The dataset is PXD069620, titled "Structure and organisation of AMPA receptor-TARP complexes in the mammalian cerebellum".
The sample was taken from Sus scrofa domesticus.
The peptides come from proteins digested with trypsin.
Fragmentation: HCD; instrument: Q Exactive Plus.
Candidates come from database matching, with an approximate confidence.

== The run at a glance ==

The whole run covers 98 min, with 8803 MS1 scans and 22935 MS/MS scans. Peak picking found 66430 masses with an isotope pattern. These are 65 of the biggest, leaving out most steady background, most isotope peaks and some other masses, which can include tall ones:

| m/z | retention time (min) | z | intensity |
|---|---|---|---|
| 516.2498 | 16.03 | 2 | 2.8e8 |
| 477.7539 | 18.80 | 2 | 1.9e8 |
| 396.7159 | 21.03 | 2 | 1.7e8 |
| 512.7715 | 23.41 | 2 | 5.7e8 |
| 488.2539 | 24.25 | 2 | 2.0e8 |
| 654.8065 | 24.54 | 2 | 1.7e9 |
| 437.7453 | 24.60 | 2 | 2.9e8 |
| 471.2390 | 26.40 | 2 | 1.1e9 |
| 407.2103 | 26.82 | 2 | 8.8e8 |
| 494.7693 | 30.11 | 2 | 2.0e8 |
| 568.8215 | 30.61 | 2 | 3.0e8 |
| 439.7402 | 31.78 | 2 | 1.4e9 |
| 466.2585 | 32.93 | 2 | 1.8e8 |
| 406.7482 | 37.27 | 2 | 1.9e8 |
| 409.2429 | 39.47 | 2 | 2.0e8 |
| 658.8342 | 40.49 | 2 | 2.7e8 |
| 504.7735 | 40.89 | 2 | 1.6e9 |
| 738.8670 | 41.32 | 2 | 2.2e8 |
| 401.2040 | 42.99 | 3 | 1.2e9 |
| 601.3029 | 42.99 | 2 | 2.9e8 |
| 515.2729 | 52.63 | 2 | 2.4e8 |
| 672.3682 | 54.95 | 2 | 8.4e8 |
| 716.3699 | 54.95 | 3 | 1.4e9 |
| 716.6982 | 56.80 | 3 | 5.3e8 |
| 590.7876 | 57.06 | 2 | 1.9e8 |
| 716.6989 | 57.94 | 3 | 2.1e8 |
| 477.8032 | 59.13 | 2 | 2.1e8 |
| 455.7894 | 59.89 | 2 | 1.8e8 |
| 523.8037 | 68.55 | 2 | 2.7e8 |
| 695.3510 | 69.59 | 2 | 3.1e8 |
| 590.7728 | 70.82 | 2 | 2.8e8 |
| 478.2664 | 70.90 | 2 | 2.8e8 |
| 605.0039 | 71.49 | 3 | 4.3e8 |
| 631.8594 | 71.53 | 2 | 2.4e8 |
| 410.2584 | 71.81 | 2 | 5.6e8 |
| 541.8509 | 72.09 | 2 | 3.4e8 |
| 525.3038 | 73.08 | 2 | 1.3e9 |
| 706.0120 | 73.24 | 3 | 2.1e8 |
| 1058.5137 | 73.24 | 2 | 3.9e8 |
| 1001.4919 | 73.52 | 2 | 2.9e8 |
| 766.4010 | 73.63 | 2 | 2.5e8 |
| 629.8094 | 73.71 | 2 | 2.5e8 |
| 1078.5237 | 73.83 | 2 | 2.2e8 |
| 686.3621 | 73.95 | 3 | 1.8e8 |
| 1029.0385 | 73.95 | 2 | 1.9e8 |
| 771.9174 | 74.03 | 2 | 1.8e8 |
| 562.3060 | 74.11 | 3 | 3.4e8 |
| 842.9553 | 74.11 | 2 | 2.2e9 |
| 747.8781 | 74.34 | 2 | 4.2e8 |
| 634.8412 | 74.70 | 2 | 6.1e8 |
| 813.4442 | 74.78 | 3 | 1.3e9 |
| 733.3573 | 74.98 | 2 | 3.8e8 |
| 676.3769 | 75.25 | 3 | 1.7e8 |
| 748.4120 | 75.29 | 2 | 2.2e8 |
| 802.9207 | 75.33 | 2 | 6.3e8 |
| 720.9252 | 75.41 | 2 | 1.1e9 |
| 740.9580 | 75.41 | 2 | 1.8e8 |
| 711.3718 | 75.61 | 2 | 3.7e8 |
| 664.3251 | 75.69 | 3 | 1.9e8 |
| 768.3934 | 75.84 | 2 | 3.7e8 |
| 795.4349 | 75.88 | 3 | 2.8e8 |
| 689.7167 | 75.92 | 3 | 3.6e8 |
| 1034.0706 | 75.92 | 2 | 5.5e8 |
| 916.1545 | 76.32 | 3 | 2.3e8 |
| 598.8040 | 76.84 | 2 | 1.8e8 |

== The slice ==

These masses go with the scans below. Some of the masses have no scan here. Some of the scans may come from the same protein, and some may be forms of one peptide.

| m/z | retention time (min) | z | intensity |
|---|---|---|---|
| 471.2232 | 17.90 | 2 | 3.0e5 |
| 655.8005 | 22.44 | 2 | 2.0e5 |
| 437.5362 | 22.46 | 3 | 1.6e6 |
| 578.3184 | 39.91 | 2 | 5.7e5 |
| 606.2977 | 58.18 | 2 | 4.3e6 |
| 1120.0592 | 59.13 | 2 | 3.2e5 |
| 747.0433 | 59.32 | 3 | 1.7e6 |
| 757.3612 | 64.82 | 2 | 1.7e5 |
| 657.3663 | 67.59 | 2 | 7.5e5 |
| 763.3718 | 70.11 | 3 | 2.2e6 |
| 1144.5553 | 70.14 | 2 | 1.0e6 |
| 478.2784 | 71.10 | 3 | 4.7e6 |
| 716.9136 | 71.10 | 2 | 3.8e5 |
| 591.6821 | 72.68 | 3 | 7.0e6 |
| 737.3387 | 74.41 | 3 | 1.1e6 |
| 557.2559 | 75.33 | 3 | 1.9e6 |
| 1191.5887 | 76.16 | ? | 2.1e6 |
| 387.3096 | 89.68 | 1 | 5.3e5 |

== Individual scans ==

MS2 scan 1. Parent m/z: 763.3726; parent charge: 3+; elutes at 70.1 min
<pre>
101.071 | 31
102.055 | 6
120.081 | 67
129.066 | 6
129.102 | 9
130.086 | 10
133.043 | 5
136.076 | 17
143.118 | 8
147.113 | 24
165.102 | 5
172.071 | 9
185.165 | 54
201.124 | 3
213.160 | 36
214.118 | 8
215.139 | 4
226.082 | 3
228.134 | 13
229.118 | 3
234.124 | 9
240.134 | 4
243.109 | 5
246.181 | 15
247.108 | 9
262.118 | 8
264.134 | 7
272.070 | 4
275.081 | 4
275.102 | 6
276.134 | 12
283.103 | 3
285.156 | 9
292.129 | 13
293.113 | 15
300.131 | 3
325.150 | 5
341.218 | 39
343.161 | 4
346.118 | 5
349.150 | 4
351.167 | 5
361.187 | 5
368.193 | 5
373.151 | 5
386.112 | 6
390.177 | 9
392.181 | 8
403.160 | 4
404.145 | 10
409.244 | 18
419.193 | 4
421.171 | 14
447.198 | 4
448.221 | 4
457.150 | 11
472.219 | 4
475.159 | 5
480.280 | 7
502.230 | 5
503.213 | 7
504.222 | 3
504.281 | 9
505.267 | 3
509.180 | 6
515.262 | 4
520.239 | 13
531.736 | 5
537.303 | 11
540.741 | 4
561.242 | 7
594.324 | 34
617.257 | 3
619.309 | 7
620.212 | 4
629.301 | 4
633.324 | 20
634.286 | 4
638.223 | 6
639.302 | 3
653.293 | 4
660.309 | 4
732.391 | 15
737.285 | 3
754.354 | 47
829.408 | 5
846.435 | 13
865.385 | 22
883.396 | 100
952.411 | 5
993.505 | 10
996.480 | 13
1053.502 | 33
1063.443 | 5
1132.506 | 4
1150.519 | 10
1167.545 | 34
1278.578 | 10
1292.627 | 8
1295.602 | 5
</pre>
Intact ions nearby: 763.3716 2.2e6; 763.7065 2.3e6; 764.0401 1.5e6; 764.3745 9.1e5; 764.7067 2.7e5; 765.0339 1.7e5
Matched peaks:
* 101.071 = imm(Q)
* 102.055 = imm(E)
* 120.081 = imm(F)
* 129.066 = int(GA)
* 129.102 = y1-H2O
* 130.086 = y1-NH3
* 133.043 = imm(C(cam))
* 136.076 = imm(Y)
* 147.113 = y1
* 172.071 = int(NG)
* 185.165 = a2
* 201.124 = int(EV-CO)
* 213.160 = b2
* 214.118 = int(VN)
* 228.134 = int(VQ)
* 229.118 = int(EV)
* 234.124 = int(NF-CO)
* 243.109 = int(QN)
* 246.181 = y2
* 262.118 = int(NF)
* 264.134 = int(QY-CO)
* 275.081 = int(C[+57.0215]GG)
* 275.102 = int(YE-H2O)
* 276.134 = int(FQ)
* 285.156 = int(NGI)
* 292.129 = int(QY)
* 293.113 = int(YE)
* 300.131 = int(QNG)
* 325.150 = int(EVN-H2O)
* 341.218 = b3
* 343.161 = int(EVN)
* 346.118 = int(C[+57.0215]GGA)
* 349.150 = int(GGAY)
* 361.187 = int(VNF)
* 390.177 = int(NFQ)
* 392.181 = int(YEV)
* 403.160 = int(QYE-H2O)
* 409.244 = y3
* 421.171 = int(QYE)
* 447.198 = int(FQNG)
* 480.280 = y4
* 504.222 = int(NFQN)
* 504.281 = b4
* 520.239 = int(VQYE)
* 537.303 = y5
* 594.324 = y6
* 633.324 = b5
* 639.302 = y12-H2O 2+
* 732.391 = b6
* 754.354 = y7
* 829.408 = b7-NH3
* 846.435 = b7
* 865.385 = y8-H2O
* 883.396 = y8
* 993.505 = b8
* 996.480 = y9
* 1053.502 = y10
* 1150.519 = y11-NH3
* 1167.545 = y11
* 1278.578 = y12-NH3
* 1292.627 = b11
* 1295.602 = y12
ID: IVQYEVNFQNGIEC[+57.0215]GGAYVK
Confidence: 0.99

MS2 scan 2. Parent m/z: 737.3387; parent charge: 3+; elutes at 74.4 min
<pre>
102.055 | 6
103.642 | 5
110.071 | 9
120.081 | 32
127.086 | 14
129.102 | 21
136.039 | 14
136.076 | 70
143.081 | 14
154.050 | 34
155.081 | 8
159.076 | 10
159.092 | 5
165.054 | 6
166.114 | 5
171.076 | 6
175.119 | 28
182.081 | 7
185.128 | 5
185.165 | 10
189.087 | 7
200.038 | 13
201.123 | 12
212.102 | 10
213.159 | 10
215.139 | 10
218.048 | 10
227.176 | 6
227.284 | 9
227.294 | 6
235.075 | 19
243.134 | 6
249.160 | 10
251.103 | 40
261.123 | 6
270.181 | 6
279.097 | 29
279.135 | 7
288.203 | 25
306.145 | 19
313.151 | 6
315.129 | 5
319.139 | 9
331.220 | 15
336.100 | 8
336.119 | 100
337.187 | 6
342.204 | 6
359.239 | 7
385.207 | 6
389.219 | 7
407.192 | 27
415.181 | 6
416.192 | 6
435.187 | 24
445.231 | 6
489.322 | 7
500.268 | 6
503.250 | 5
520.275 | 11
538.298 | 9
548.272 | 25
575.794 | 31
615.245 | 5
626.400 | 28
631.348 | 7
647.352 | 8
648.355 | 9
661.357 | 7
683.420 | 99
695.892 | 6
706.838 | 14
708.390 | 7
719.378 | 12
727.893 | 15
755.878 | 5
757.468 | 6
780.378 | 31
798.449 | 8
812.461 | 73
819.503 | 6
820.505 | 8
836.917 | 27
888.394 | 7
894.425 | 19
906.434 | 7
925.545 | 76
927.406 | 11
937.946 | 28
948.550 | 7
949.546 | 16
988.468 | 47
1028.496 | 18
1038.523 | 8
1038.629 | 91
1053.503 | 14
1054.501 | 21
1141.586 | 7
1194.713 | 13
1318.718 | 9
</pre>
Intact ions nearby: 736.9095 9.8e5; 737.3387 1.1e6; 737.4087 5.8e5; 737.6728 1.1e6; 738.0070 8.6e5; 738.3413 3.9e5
Matched peaks:
* 120.081 = imm(F)
* 166.114 = y2 2+
* 171.076 = b2-CH4SO
* 175.119 = y1
* 235.075 = b2
* 243.134 = y4-H2O 2+
* 331.220 = y2
* 336.119 = b3
* 445.231 = y7 2+
* 575.794 = y9 2+
* 706.838 = y11 2+
* 780.378 = y12 2+
* 836.917 = y13 2+
* 894.425 = y14 2+
* 937.946 = y15 2+
* 988.468 = y16 2+
ID: SM[+15.9949]TSDIFFDNFIIC[+57.0215]GDRR
Confidence: 0.99

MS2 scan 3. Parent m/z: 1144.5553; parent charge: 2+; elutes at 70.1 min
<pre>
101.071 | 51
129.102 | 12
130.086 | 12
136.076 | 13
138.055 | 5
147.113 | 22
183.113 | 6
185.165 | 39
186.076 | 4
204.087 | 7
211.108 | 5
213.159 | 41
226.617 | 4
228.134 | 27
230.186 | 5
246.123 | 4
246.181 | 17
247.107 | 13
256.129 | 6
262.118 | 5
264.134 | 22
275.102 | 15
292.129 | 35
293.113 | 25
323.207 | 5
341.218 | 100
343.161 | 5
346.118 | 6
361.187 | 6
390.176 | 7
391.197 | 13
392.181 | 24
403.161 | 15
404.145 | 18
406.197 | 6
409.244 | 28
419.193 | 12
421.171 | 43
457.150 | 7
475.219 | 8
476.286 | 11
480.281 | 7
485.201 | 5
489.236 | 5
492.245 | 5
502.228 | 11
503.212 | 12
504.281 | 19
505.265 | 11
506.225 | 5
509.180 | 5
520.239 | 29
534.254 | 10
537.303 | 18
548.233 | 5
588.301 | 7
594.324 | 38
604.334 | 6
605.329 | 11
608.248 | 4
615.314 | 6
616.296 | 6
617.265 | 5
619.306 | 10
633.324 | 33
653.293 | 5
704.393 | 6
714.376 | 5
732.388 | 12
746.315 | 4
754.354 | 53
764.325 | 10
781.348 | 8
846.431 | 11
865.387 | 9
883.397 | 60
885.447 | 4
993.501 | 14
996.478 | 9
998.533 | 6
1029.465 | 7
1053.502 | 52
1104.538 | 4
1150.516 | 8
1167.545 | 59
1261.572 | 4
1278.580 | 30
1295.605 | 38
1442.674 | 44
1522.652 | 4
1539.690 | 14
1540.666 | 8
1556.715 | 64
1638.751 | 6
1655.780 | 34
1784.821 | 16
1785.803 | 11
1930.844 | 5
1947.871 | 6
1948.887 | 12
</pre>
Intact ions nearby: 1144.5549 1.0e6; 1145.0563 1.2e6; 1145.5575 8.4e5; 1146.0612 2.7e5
Same neutral mass as scan 1, in a different charge state and at about the same time. Recurring here: that scan's y5, y6, y7, y8, y9, y10, y11 and y12.
Matched peaks:
* 101.071 = imm(Q)
* 129.102 = y1-H2O
* 130.086 = y1-NH3
* 136.076 = imm(Y)
* 147.113 = y1
* 185.165 = a2
* 213.159 = b2
* 228.134 = int(VQ)
* 246.181 = y2
* 262.118 = int(NF)
* 264.134 = int(QY-CO)
* 275.102 = int(YE-H2O)
* 292.129 = int(QY)
* 293.113 = int(YE)
* 323.207 = b3-H2O
* 341.218 = b3
* 343.161 = int(EVN)
* 346.118 = int(C[+57.0215]GGA)
* 361.187 = int(VNF)
* 390.176 = int(NFQ)
* 391.197 = int(VQY)
* 392.181 = int(YEV)
* 403.161 = int(IEC[+57.0215])
* 409.244 = y3
* 421.171 = int(QYE)
* 476.286 = a4
* 480.281 = y4
* 504.281 = b4
* 506.225 = int(YEVN)
* 520.239 = int(VQYE)
* 537.303 = y5
* 594.324 = y6
* 605.329 = a5
* 615.314 = b5-H2O
* 616.296 = b5-NH3
* 633.324 = b5
* 704.393 = a6
* 714.376 = b6-H2O
* 732.388 = b6
* 754.354 = y7
* 846.431 = b7
* 865.387 = y8-H2O
* 883.397 = y8
* 993.501 = b8
* 996.478 = y9
* 1029.465 = y18-H2O 2+
* 1053.502 = y10
* 1104.538 = b9-NH3
* 1150.516 = y11-NH3
* 1167.545 = y11
* 1278.580 = y12-NH3
* 1295.605 = y12
* 1442.674 = y13
* 1539.690 = y14-NH3
* 1556.715 = y14
* 1638.751 = y15-NH3
* 1655.780 = y15
* 1784.821 = y16
* 1947.871 = y17
* 1948.887 = y17 iso1
ID: IVQYEVNFQNGIEC[+57.0215]GGAYVK
Confidence: 0.99

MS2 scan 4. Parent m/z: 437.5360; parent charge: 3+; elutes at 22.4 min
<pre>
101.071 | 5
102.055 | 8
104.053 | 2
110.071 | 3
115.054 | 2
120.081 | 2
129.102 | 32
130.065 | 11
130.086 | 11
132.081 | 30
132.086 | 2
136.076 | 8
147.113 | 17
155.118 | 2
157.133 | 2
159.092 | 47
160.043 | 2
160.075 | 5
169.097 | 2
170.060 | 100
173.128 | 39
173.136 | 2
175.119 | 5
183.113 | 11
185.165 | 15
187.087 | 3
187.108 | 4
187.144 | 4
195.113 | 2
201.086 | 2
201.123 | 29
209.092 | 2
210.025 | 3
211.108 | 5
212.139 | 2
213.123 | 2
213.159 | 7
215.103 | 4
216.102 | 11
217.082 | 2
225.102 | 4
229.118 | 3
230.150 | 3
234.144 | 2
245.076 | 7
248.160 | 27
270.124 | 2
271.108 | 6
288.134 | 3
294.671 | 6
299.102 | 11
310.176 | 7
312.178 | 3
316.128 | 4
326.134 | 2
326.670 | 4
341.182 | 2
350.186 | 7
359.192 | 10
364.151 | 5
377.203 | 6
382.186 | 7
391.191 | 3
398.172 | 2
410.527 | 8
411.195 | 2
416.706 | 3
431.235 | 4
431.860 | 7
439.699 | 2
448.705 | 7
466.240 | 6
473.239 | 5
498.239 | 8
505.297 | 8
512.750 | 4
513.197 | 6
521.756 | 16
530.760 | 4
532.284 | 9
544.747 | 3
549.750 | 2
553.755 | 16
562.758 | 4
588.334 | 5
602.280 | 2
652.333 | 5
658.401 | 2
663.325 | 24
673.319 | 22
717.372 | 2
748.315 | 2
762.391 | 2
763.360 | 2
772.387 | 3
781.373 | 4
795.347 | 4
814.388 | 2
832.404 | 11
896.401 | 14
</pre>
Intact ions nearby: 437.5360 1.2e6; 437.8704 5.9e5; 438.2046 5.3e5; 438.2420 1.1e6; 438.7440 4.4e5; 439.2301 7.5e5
Matched peaks:
* 102.055 = imm(E)
* 104.053 = imm(M)
* 129.102 = y1-H2O
* 130.086 = y1-NH3
* 147.113 = y1
* 159.092 = imm(W)
* 230.150 = y2-H2O
* 248.160 = y2
* 288.134 = a2
* 294.671 = y5-CH4SO 2+
* 316.128 = b2
* 326.670 = y5 2+
* 359.192 = y3-H2O
* 377.203 = y3
* 382.186 = y6-H2O 2+
* 391.191 = y6 2+
* 416.706 = y7-CH4SO 2+
* 431.860 = precursor-NH3 3+
* 439.699 = y7-H2O 2+
* 448.705 = y7 2+
* 466.240 = y8-CH4SO 2+
* 498.239 = y8 2+
* 505.297 = y4
* 530.760 = y9-CH4SO 2+
* 553.755 = y9-H2O 2+
* 562.758 = y9 2+
* 588.334 = y5-CH4SO
* 652.333 = y5
* 717.372 = y6-CH4SO
* 763.360 = y6-H2O
* 781.373 = y6
* 832.404 = y7-CH4SO
* 896.401 = y7
ID: WEVDEM[+15.9949]KETK
Confidence: 0.99
Probable co-eluting peptide: LVMTAANR [z=2] - y1 175.119, b2 213.159, y4 431.235, y5 532.284, y6 663.325, y7 762.391

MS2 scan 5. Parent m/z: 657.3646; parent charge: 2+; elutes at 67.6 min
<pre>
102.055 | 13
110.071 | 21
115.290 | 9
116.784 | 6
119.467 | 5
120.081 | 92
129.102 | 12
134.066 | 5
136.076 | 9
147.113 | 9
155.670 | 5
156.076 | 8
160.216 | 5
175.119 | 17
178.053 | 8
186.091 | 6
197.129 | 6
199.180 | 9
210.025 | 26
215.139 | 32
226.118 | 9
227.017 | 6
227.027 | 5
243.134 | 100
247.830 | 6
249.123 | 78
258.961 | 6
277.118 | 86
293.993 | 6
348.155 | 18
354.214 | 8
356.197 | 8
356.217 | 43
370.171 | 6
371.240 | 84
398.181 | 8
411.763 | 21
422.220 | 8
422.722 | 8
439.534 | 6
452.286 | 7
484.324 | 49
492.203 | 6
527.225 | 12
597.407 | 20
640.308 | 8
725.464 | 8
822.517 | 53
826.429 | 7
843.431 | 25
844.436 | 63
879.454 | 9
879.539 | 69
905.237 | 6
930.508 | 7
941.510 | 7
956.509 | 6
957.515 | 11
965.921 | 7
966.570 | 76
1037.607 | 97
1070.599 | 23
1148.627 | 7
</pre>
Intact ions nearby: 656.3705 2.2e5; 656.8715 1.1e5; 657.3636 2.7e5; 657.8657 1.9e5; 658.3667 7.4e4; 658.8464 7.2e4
Matched peaks:
* 102.055 = imm(E)
* 120.081 = imm(F)
* 175.119 = y1
* 197.129 = int(PV)
* 226.118 = int(PQ)
* 249.123 = a2
* 277.118 = b2
* 348.155 = b3
* 354.214 = y3-NH3
* 370.171 = int(SGPQ)
* 371.240 = y3
* 411.763 = y7 2+
* 452.286 = int(PQLL)
* 484.324 = y4
* 492.203 = b5
* 597.407 = y5
* 725.464 = y6
* 822.517 = y7
* 879.539 = y8
* 966.570 = y9
* 1037.607 = y10
ID: FEASGPQLLPVR
Confidence: 0.99

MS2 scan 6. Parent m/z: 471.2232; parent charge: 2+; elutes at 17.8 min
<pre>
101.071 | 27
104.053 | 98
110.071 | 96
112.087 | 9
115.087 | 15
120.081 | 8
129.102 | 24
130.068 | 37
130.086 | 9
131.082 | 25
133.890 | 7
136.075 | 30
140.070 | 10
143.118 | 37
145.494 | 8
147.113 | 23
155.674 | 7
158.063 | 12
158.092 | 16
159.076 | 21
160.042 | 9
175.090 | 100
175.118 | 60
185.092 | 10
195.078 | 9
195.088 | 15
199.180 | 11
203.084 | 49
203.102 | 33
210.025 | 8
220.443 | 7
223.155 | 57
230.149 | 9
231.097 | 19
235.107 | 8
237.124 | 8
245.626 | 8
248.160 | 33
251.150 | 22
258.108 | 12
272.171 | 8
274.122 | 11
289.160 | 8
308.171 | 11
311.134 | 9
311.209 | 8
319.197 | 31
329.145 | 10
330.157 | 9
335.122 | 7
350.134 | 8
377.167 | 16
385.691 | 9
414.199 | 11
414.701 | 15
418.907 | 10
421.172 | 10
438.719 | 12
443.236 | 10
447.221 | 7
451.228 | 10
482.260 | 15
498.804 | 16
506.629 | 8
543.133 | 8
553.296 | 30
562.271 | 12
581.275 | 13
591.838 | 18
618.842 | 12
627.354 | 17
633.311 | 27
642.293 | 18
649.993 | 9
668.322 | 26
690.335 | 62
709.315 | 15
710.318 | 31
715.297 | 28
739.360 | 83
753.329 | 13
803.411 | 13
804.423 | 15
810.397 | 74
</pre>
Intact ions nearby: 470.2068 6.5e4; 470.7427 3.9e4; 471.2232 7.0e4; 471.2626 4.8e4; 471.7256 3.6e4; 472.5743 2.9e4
Matched peaks:
* 104.053 = imm(M)
* 129.102 = y1-H2O
* 130.086 = y1-NH3
* 136.075 = imm(Y)
* 147.113 = y1
* 175.090 = a2
* 203.084 = b2
* 230.149 = y2-H2O
* 248.160 = y2
* 258.108 = int(AAD)
* 274.122 = b3
* 319.197 = y3
* 329.145 = int(AADA)
* 350.134 = int(DAY)
* 421.172 = int(ADAY)
* 482.260 = y4
* 553.296 = y5
* 668.322 = y6
* 739.360 = y7
* 810.397 = y8
ID: MAADAYATK
Confidence: 0.99

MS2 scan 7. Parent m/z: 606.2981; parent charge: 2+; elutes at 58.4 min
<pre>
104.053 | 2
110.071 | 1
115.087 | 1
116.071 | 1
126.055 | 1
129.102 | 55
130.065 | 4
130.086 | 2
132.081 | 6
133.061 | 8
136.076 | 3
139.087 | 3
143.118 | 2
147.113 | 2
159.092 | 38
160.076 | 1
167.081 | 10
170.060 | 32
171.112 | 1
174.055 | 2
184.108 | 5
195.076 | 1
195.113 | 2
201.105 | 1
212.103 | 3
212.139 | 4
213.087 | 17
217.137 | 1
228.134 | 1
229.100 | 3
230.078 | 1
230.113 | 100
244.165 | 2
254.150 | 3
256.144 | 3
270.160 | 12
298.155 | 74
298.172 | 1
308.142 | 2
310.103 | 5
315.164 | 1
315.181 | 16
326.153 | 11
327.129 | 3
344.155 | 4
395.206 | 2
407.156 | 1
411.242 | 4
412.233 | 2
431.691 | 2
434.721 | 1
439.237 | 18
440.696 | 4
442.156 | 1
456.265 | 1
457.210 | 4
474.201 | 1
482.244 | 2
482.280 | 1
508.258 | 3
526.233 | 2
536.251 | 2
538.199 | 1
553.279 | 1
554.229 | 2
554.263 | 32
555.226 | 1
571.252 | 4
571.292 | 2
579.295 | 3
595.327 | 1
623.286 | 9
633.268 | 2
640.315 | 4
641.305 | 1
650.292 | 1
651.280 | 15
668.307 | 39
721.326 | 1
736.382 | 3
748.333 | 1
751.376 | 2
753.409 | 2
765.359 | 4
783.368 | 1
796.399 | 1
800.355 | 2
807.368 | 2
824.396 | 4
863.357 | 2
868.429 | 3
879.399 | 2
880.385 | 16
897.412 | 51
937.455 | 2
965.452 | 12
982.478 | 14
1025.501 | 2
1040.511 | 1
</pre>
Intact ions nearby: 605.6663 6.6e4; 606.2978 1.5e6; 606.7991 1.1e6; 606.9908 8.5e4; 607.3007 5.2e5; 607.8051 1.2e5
Matched peaks:
* 104.053 = imm(M)
* 133.061 = y1
* 159.092 = imm(W)
* 195.113 = int(PP)
* 201.105 = int(PM-CO)
* 212.103 = y2-H2O
* 213.087 = y2-NH3
* 229.100 = int(PM)
* 230.078 = int(DN)
* 230.113 = y2
* 298.155 = b2-NH3
* 315.181 = b2
* 326.153 = int(PPM)
* 327.129 = y3-NH3
* 344.155 = y3
* 395.206 = b3-NH3
* 412.233 = b3
* 434.721 = b7 2+
* 439.237 = int(PPMI)
* 442.156 = y4-NH3
* 457.210 = int(PMID)
* 474.201 = int(MIDN)
* 554.263 = int(PPMID)
* 571.252 = int(PMIDN)
* 668.307 = int(PPMIDN)
* 736.382 = b6-NH3
* 753.409 = b6
* 800.355 = y7
* 868.429 = b7
* 879.399 = y8-H2O
* 880.385 = y8-NH3
* 897.412 = y8
* 965.452 = b8-NH3
* 982.478 = b8
* 1025.501 = y9
ID: WKPPMIDNPN
Confidence: 0.99

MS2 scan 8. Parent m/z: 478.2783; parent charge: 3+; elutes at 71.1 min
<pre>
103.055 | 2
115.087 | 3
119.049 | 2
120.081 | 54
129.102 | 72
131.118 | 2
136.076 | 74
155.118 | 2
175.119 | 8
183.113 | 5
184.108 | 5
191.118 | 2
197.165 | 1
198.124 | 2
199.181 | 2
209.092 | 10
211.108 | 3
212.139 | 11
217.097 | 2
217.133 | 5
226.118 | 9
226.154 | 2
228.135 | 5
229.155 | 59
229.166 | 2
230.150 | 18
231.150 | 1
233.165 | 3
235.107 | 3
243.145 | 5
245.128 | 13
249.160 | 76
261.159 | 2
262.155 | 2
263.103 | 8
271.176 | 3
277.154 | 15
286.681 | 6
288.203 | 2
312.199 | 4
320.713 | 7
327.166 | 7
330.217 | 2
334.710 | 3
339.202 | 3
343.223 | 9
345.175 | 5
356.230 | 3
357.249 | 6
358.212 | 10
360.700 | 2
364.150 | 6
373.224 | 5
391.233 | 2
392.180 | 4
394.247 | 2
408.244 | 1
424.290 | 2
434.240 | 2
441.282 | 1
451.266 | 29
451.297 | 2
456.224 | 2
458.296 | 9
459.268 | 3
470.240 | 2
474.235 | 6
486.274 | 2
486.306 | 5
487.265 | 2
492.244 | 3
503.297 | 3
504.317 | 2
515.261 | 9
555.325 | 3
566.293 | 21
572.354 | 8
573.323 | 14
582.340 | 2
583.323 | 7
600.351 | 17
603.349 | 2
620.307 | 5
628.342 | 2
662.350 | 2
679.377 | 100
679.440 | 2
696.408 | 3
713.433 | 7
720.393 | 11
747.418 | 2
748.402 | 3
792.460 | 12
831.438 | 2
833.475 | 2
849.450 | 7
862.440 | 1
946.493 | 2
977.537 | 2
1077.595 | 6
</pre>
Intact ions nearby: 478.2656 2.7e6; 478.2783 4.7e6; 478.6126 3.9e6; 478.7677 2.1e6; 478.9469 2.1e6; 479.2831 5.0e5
Matched peaks:
* 120.081 = imm(F)
* 211.108 = b2-NH3
* 228.135 = b2
* 229.155 = y2
* 327.166 = int(DTK-H2O)
* 339.202 = b3-NH3
* 345.175 = int(DTK)
* 356.230 = b3
* 357.249 = y3
* 358.212 = int(PFI)
* 360.700 = y6 2+
* 364.150 = int(FDT)
* 373.224 = int(KPF)
* 458.296 = y4
* 486.306 = int(KPFI)
* 487.265 = int(NKPF)
* 492.244 = int(FDTK)
* 572.354 = a5
* 573.323 = y5
* 582.340 = b5-H2O
* 583.323 = b5-NH3
* 600.351 = b5
* 603.349 = y10 2+
* 620.307 = int(PFIFD)
* 696.408 = b6-NH3
* 713.433 = b6
* 720.393 = y6
* 833.475 = y7
* 1077.595 = y9
ID: LNKPFIFDTKPL
Confidence: 0.99

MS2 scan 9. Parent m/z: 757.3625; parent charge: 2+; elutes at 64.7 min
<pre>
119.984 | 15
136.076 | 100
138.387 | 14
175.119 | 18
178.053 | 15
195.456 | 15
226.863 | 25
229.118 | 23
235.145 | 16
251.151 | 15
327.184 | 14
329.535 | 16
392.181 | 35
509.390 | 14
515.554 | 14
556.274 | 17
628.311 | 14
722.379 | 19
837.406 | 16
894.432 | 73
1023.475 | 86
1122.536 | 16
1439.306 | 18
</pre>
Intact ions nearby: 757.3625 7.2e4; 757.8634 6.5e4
Matched peaks:
* 136.076 = imm(Y)
* 175.119 = y1
* 229.118 = b2
* 392.181 = b3
* 722.379 = y6
* 837.406 = y7
* 894.432 = y8
* 1023.475 = y9
* 1122.536 = y10
ID: LDYVEGDYEAALR
Confidence: 0.99

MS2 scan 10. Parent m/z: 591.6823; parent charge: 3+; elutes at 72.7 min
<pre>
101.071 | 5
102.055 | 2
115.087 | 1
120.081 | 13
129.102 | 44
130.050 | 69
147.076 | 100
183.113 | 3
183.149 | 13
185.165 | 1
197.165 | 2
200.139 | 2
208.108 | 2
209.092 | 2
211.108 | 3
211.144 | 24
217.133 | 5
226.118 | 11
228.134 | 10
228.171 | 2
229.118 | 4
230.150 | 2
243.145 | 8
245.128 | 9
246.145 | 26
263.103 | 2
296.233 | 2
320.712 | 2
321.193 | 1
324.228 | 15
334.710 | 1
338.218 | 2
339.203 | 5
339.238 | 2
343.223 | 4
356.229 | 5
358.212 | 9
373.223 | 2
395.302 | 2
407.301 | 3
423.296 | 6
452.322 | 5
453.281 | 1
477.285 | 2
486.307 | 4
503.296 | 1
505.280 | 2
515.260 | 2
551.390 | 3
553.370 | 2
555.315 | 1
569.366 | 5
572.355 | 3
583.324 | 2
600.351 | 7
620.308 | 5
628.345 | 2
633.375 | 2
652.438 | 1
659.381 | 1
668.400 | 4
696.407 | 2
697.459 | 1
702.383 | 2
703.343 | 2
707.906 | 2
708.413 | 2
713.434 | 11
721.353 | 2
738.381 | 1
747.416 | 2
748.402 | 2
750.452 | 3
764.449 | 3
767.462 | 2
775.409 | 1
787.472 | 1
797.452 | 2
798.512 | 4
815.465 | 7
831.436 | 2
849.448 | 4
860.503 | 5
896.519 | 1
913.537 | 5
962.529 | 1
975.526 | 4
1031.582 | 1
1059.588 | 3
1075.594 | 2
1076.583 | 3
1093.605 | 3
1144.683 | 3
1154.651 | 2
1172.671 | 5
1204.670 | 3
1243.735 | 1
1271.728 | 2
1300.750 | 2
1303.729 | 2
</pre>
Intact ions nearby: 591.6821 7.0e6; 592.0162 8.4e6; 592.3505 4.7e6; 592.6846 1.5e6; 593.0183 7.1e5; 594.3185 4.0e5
Against scan 8, the neutral mass is about 340.21 Da heavier. Shared peaks include scan 8's b2, b3, b5 and b6. Moved by the same mass: scan 8's y2 to 569.366 (y5 here), y3 to 697.459 (y6 here), y4 to 798.512 (y7 here), y5 to 913.537 (y8 here).
Matched peaks:
* 101.071 = imm(Q)
* 120.081 = imm(F)
* 130.050 = y1-NH3
* 147.076 = y1
* 183.149 = int(PL-CO)
* 200.139 = a2
* 211.108 = b2-NH3
* 211.144 = int(PL)
* 217.133 = int(PF-CO)
* 228.134 = b2
* 229.118 = y2-NH3
* 230.150 = int(TK)
* 243.145 = int(NK)
* 245.128 = int(PF)
* 246.145 = y2
* 263.103 = int(FD)
* 324.228 = int(PLI)
* 338.218 = b3-H2O
* 339.203 = b3-NH3
* 339.238 = int(KPL)
* 356.229 = b3
* 358.212 = int(PFI)
* 373.223 = int(KPF)
* 423.296 = int(PLIV)
* 452.322 = int(KPLI)
* 453.281 = b4
* 486.307 = int(KPFI)
* 505.280 = int(PFIF)
* 569.366 = y5
* 572.355 = a5
* 583.324 = b5-NH3
* 600.351 = b5
* 620.308 = int(PFIFD)
* 696.407 = b6-NH3
* 697.459 = y6
* 707.906 = b12 2+
* 708.413 = b12 2+ iso1
* 713.434 = b6
* 721.353 = int(PFIFDT)
* 764.449 = b13 2+
* 798.512 = y7
* 860.503 = b7
* 913.537 = y8
* 975.526 = b8
* 1076.583 = b9
* 1204.670 = b10
* 1303.729 = y11-NH3
ID: LNKPFIFDTKPLIVQ
Confidence: 0.99

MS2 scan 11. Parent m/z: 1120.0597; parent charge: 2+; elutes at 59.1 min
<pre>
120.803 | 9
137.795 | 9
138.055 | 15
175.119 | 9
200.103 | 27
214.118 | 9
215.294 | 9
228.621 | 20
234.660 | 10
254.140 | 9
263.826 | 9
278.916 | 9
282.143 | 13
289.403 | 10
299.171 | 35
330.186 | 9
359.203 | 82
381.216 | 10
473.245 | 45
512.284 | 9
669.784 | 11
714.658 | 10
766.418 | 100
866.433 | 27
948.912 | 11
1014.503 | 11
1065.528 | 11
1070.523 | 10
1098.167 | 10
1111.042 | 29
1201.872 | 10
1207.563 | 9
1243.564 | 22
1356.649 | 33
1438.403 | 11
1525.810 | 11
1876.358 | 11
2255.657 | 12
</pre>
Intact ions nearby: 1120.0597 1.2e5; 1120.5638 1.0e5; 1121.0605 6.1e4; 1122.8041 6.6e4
Matched peaks:
* 175.119 = y1
* 200.103 = b2
* 214.118 = int(VN)
* 282.143 = b3-NH3
* 299.171 = b3
* 359.203 = y3
* 381.216 = b4-NH3
* 473.245 = y4
* 512.284 = b5
* 766.418 = y7
* 866.433 = b9-NH3
* 1014.503 = y9
* 1065.528 = y10-CH4SO
* 1111.042 = precursor-H2O 2+
* 1243.564 = y11
* 1356.649 = y12
ID: QAVVNSGNLLNDM[+15.9949]TPPVNPSR
Confidence: 0.99

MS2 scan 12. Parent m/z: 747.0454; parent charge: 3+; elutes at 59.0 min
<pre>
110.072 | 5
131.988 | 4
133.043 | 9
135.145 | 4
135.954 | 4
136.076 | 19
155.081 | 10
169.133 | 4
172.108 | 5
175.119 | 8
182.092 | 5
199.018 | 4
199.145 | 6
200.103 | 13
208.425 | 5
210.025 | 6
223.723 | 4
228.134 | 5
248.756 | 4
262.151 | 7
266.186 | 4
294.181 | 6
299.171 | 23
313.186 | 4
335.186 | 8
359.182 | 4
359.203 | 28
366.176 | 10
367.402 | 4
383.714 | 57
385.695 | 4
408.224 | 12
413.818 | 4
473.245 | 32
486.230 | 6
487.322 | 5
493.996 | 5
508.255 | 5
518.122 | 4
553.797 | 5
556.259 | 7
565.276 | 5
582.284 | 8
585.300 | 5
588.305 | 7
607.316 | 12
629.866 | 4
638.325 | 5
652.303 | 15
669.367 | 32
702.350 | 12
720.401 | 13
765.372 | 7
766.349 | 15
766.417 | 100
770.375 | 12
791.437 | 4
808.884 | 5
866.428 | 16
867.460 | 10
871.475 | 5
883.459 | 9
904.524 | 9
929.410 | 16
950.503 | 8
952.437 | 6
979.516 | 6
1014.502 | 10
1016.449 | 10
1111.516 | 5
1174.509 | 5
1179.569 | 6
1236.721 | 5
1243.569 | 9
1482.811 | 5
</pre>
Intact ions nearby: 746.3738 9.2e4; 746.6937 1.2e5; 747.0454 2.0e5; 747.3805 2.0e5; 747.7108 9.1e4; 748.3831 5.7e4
Same neutral mass as scan 11, at another charge and at about the same time. The peaks in common include scan 11's b2, b3, y1, y3, y4, y7, y9 and y11.
Matched peaks:
* 172.108 = a2
* 175.119 = y1
* 182.092 = b2-H2O
* 199.145 = int(VV)
* 200.103 = b2
* 228.134 = int(NL)
* 262.151 = y2
* 294.181 = int(PPV)
* 299.171 = b3
* 313.186 = int(VVN)
* 335.186 = y6 2+
* 359.203 = y3
* 383.714 = y7 2+
* 408.224 = int(PPVN)
* 473.245 = y4
* 556.259 = y10-H2O 2+
* 582.284 = b6-NH3
* 638.325 = b7-H2O
* 669.367 = y6
* 766.417 = y7
* 770.375 = b8
* 866.428 = b9-NH3
* 867.460 = y8
* 883.459 = b9
* 950.503 = y9-CH4SO
* 979.516 = b10-NH3
* 1014.502 = y9
* 1111.516 = y10-H2O
* 1179.569 = y11-CH4SO
* 1243.569 = y11
ID: QAVVNSGNLLNDM[+15.9949]TPPVNPSR
Confidence: 0.99

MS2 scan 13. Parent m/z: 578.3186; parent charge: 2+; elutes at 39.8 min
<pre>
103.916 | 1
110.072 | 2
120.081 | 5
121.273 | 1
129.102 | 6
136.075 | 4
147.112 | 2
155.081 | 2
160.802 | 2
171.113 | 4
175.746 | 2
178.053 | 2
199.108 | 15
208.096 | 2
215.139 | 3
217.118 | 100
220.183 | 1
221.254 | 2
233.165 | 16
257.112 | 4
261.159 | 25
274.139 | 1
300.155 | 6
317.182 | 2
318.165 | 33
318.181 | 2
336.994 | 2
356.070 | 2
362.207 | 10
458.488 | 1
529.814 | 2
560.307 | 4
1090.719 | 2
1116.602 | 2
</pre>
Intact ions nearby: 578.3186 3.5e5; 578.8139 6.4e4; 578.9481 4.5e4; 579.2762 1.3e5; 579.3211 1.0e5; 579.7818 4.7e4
Matched peaks: no assignments
ID: no peptide assigned

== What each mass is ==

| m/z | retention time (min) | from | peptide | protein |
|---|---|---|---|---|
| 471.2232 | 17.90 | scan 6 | MAADAYATK | TTC7B |
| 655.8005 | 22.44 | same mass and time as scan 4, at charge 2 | WEVDEM[+15.9949]KETK | Calnexin (A0A8D1Y884) |
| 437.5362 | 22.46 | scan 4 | WEVDEM[+15.9949]KETK | Calnexin (A0A8D1Y884) |
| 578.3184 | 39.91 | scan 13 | unassigned | - |
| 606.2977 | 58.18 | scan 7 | WKPPMIDNPN | Calnexin (A0A8D1Y884) |
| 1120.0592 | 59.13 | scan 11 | QAVVNSGNLLNDM[+15.9949]TPPVNPSR | Calnexin (A0A8D1Y884) |
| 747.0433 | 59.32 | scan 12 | QAVVNSGNLLNDM[+15.9949]TPPVNPSR | Calnexin (A0A8D1Y884) |
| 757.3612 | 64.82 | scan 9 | LDYVEGDYEAALR | TTC7B |
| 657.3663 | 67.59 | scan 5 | FEASGPQLLPVR | NADK2 |
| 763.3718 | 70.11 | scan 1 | IVQYEVNFQNGIEC[+57.0215]GGAYVK | Calnexin (A0A8D1Y884) |
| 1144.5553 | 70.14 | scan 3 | IVQYEVNFQNGIEC[+57.0215]GGAYVK | Calnexin (A0A8D1Y884) |
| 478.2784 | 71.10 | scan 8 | LNKPFIFDTKPL | Calnexin (A0A8D1Y884) |
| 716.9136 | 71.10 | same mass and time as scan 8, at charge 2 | LNKPFIFDTKPL | Calnexin (A0A8D1Y884) |
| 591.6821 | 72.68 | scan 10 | LNKPFIFDTKPLIVQ | Calnexin (A0A8D1Y884) |
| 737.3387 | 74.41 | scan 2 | SM[+15.9949]TSDIFFDNFIIC[+57.0215]GDRR | Calnexin (A0A8D1Y884) |
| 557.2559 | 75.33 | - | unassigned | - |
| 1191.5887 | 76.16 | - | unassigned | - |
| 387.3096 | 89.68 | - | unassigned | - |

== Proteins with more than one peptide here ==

- Scans 1, 2, 3, 4, 7, 8, 10, 11 and 12: 7 peptides of Calnexin (A0A8D1Y884). These scans cover residues 105-114, 136-167, 255-275, 384-393 and 429-446 of its 593 residues.
- Scans 6 and 9: 2 peptides of Tetratricopeptide repeat protein 7B (TTC7B, A0A8D0NN02). These scans cover residues 109-121 and 143-151 of its 917 residues.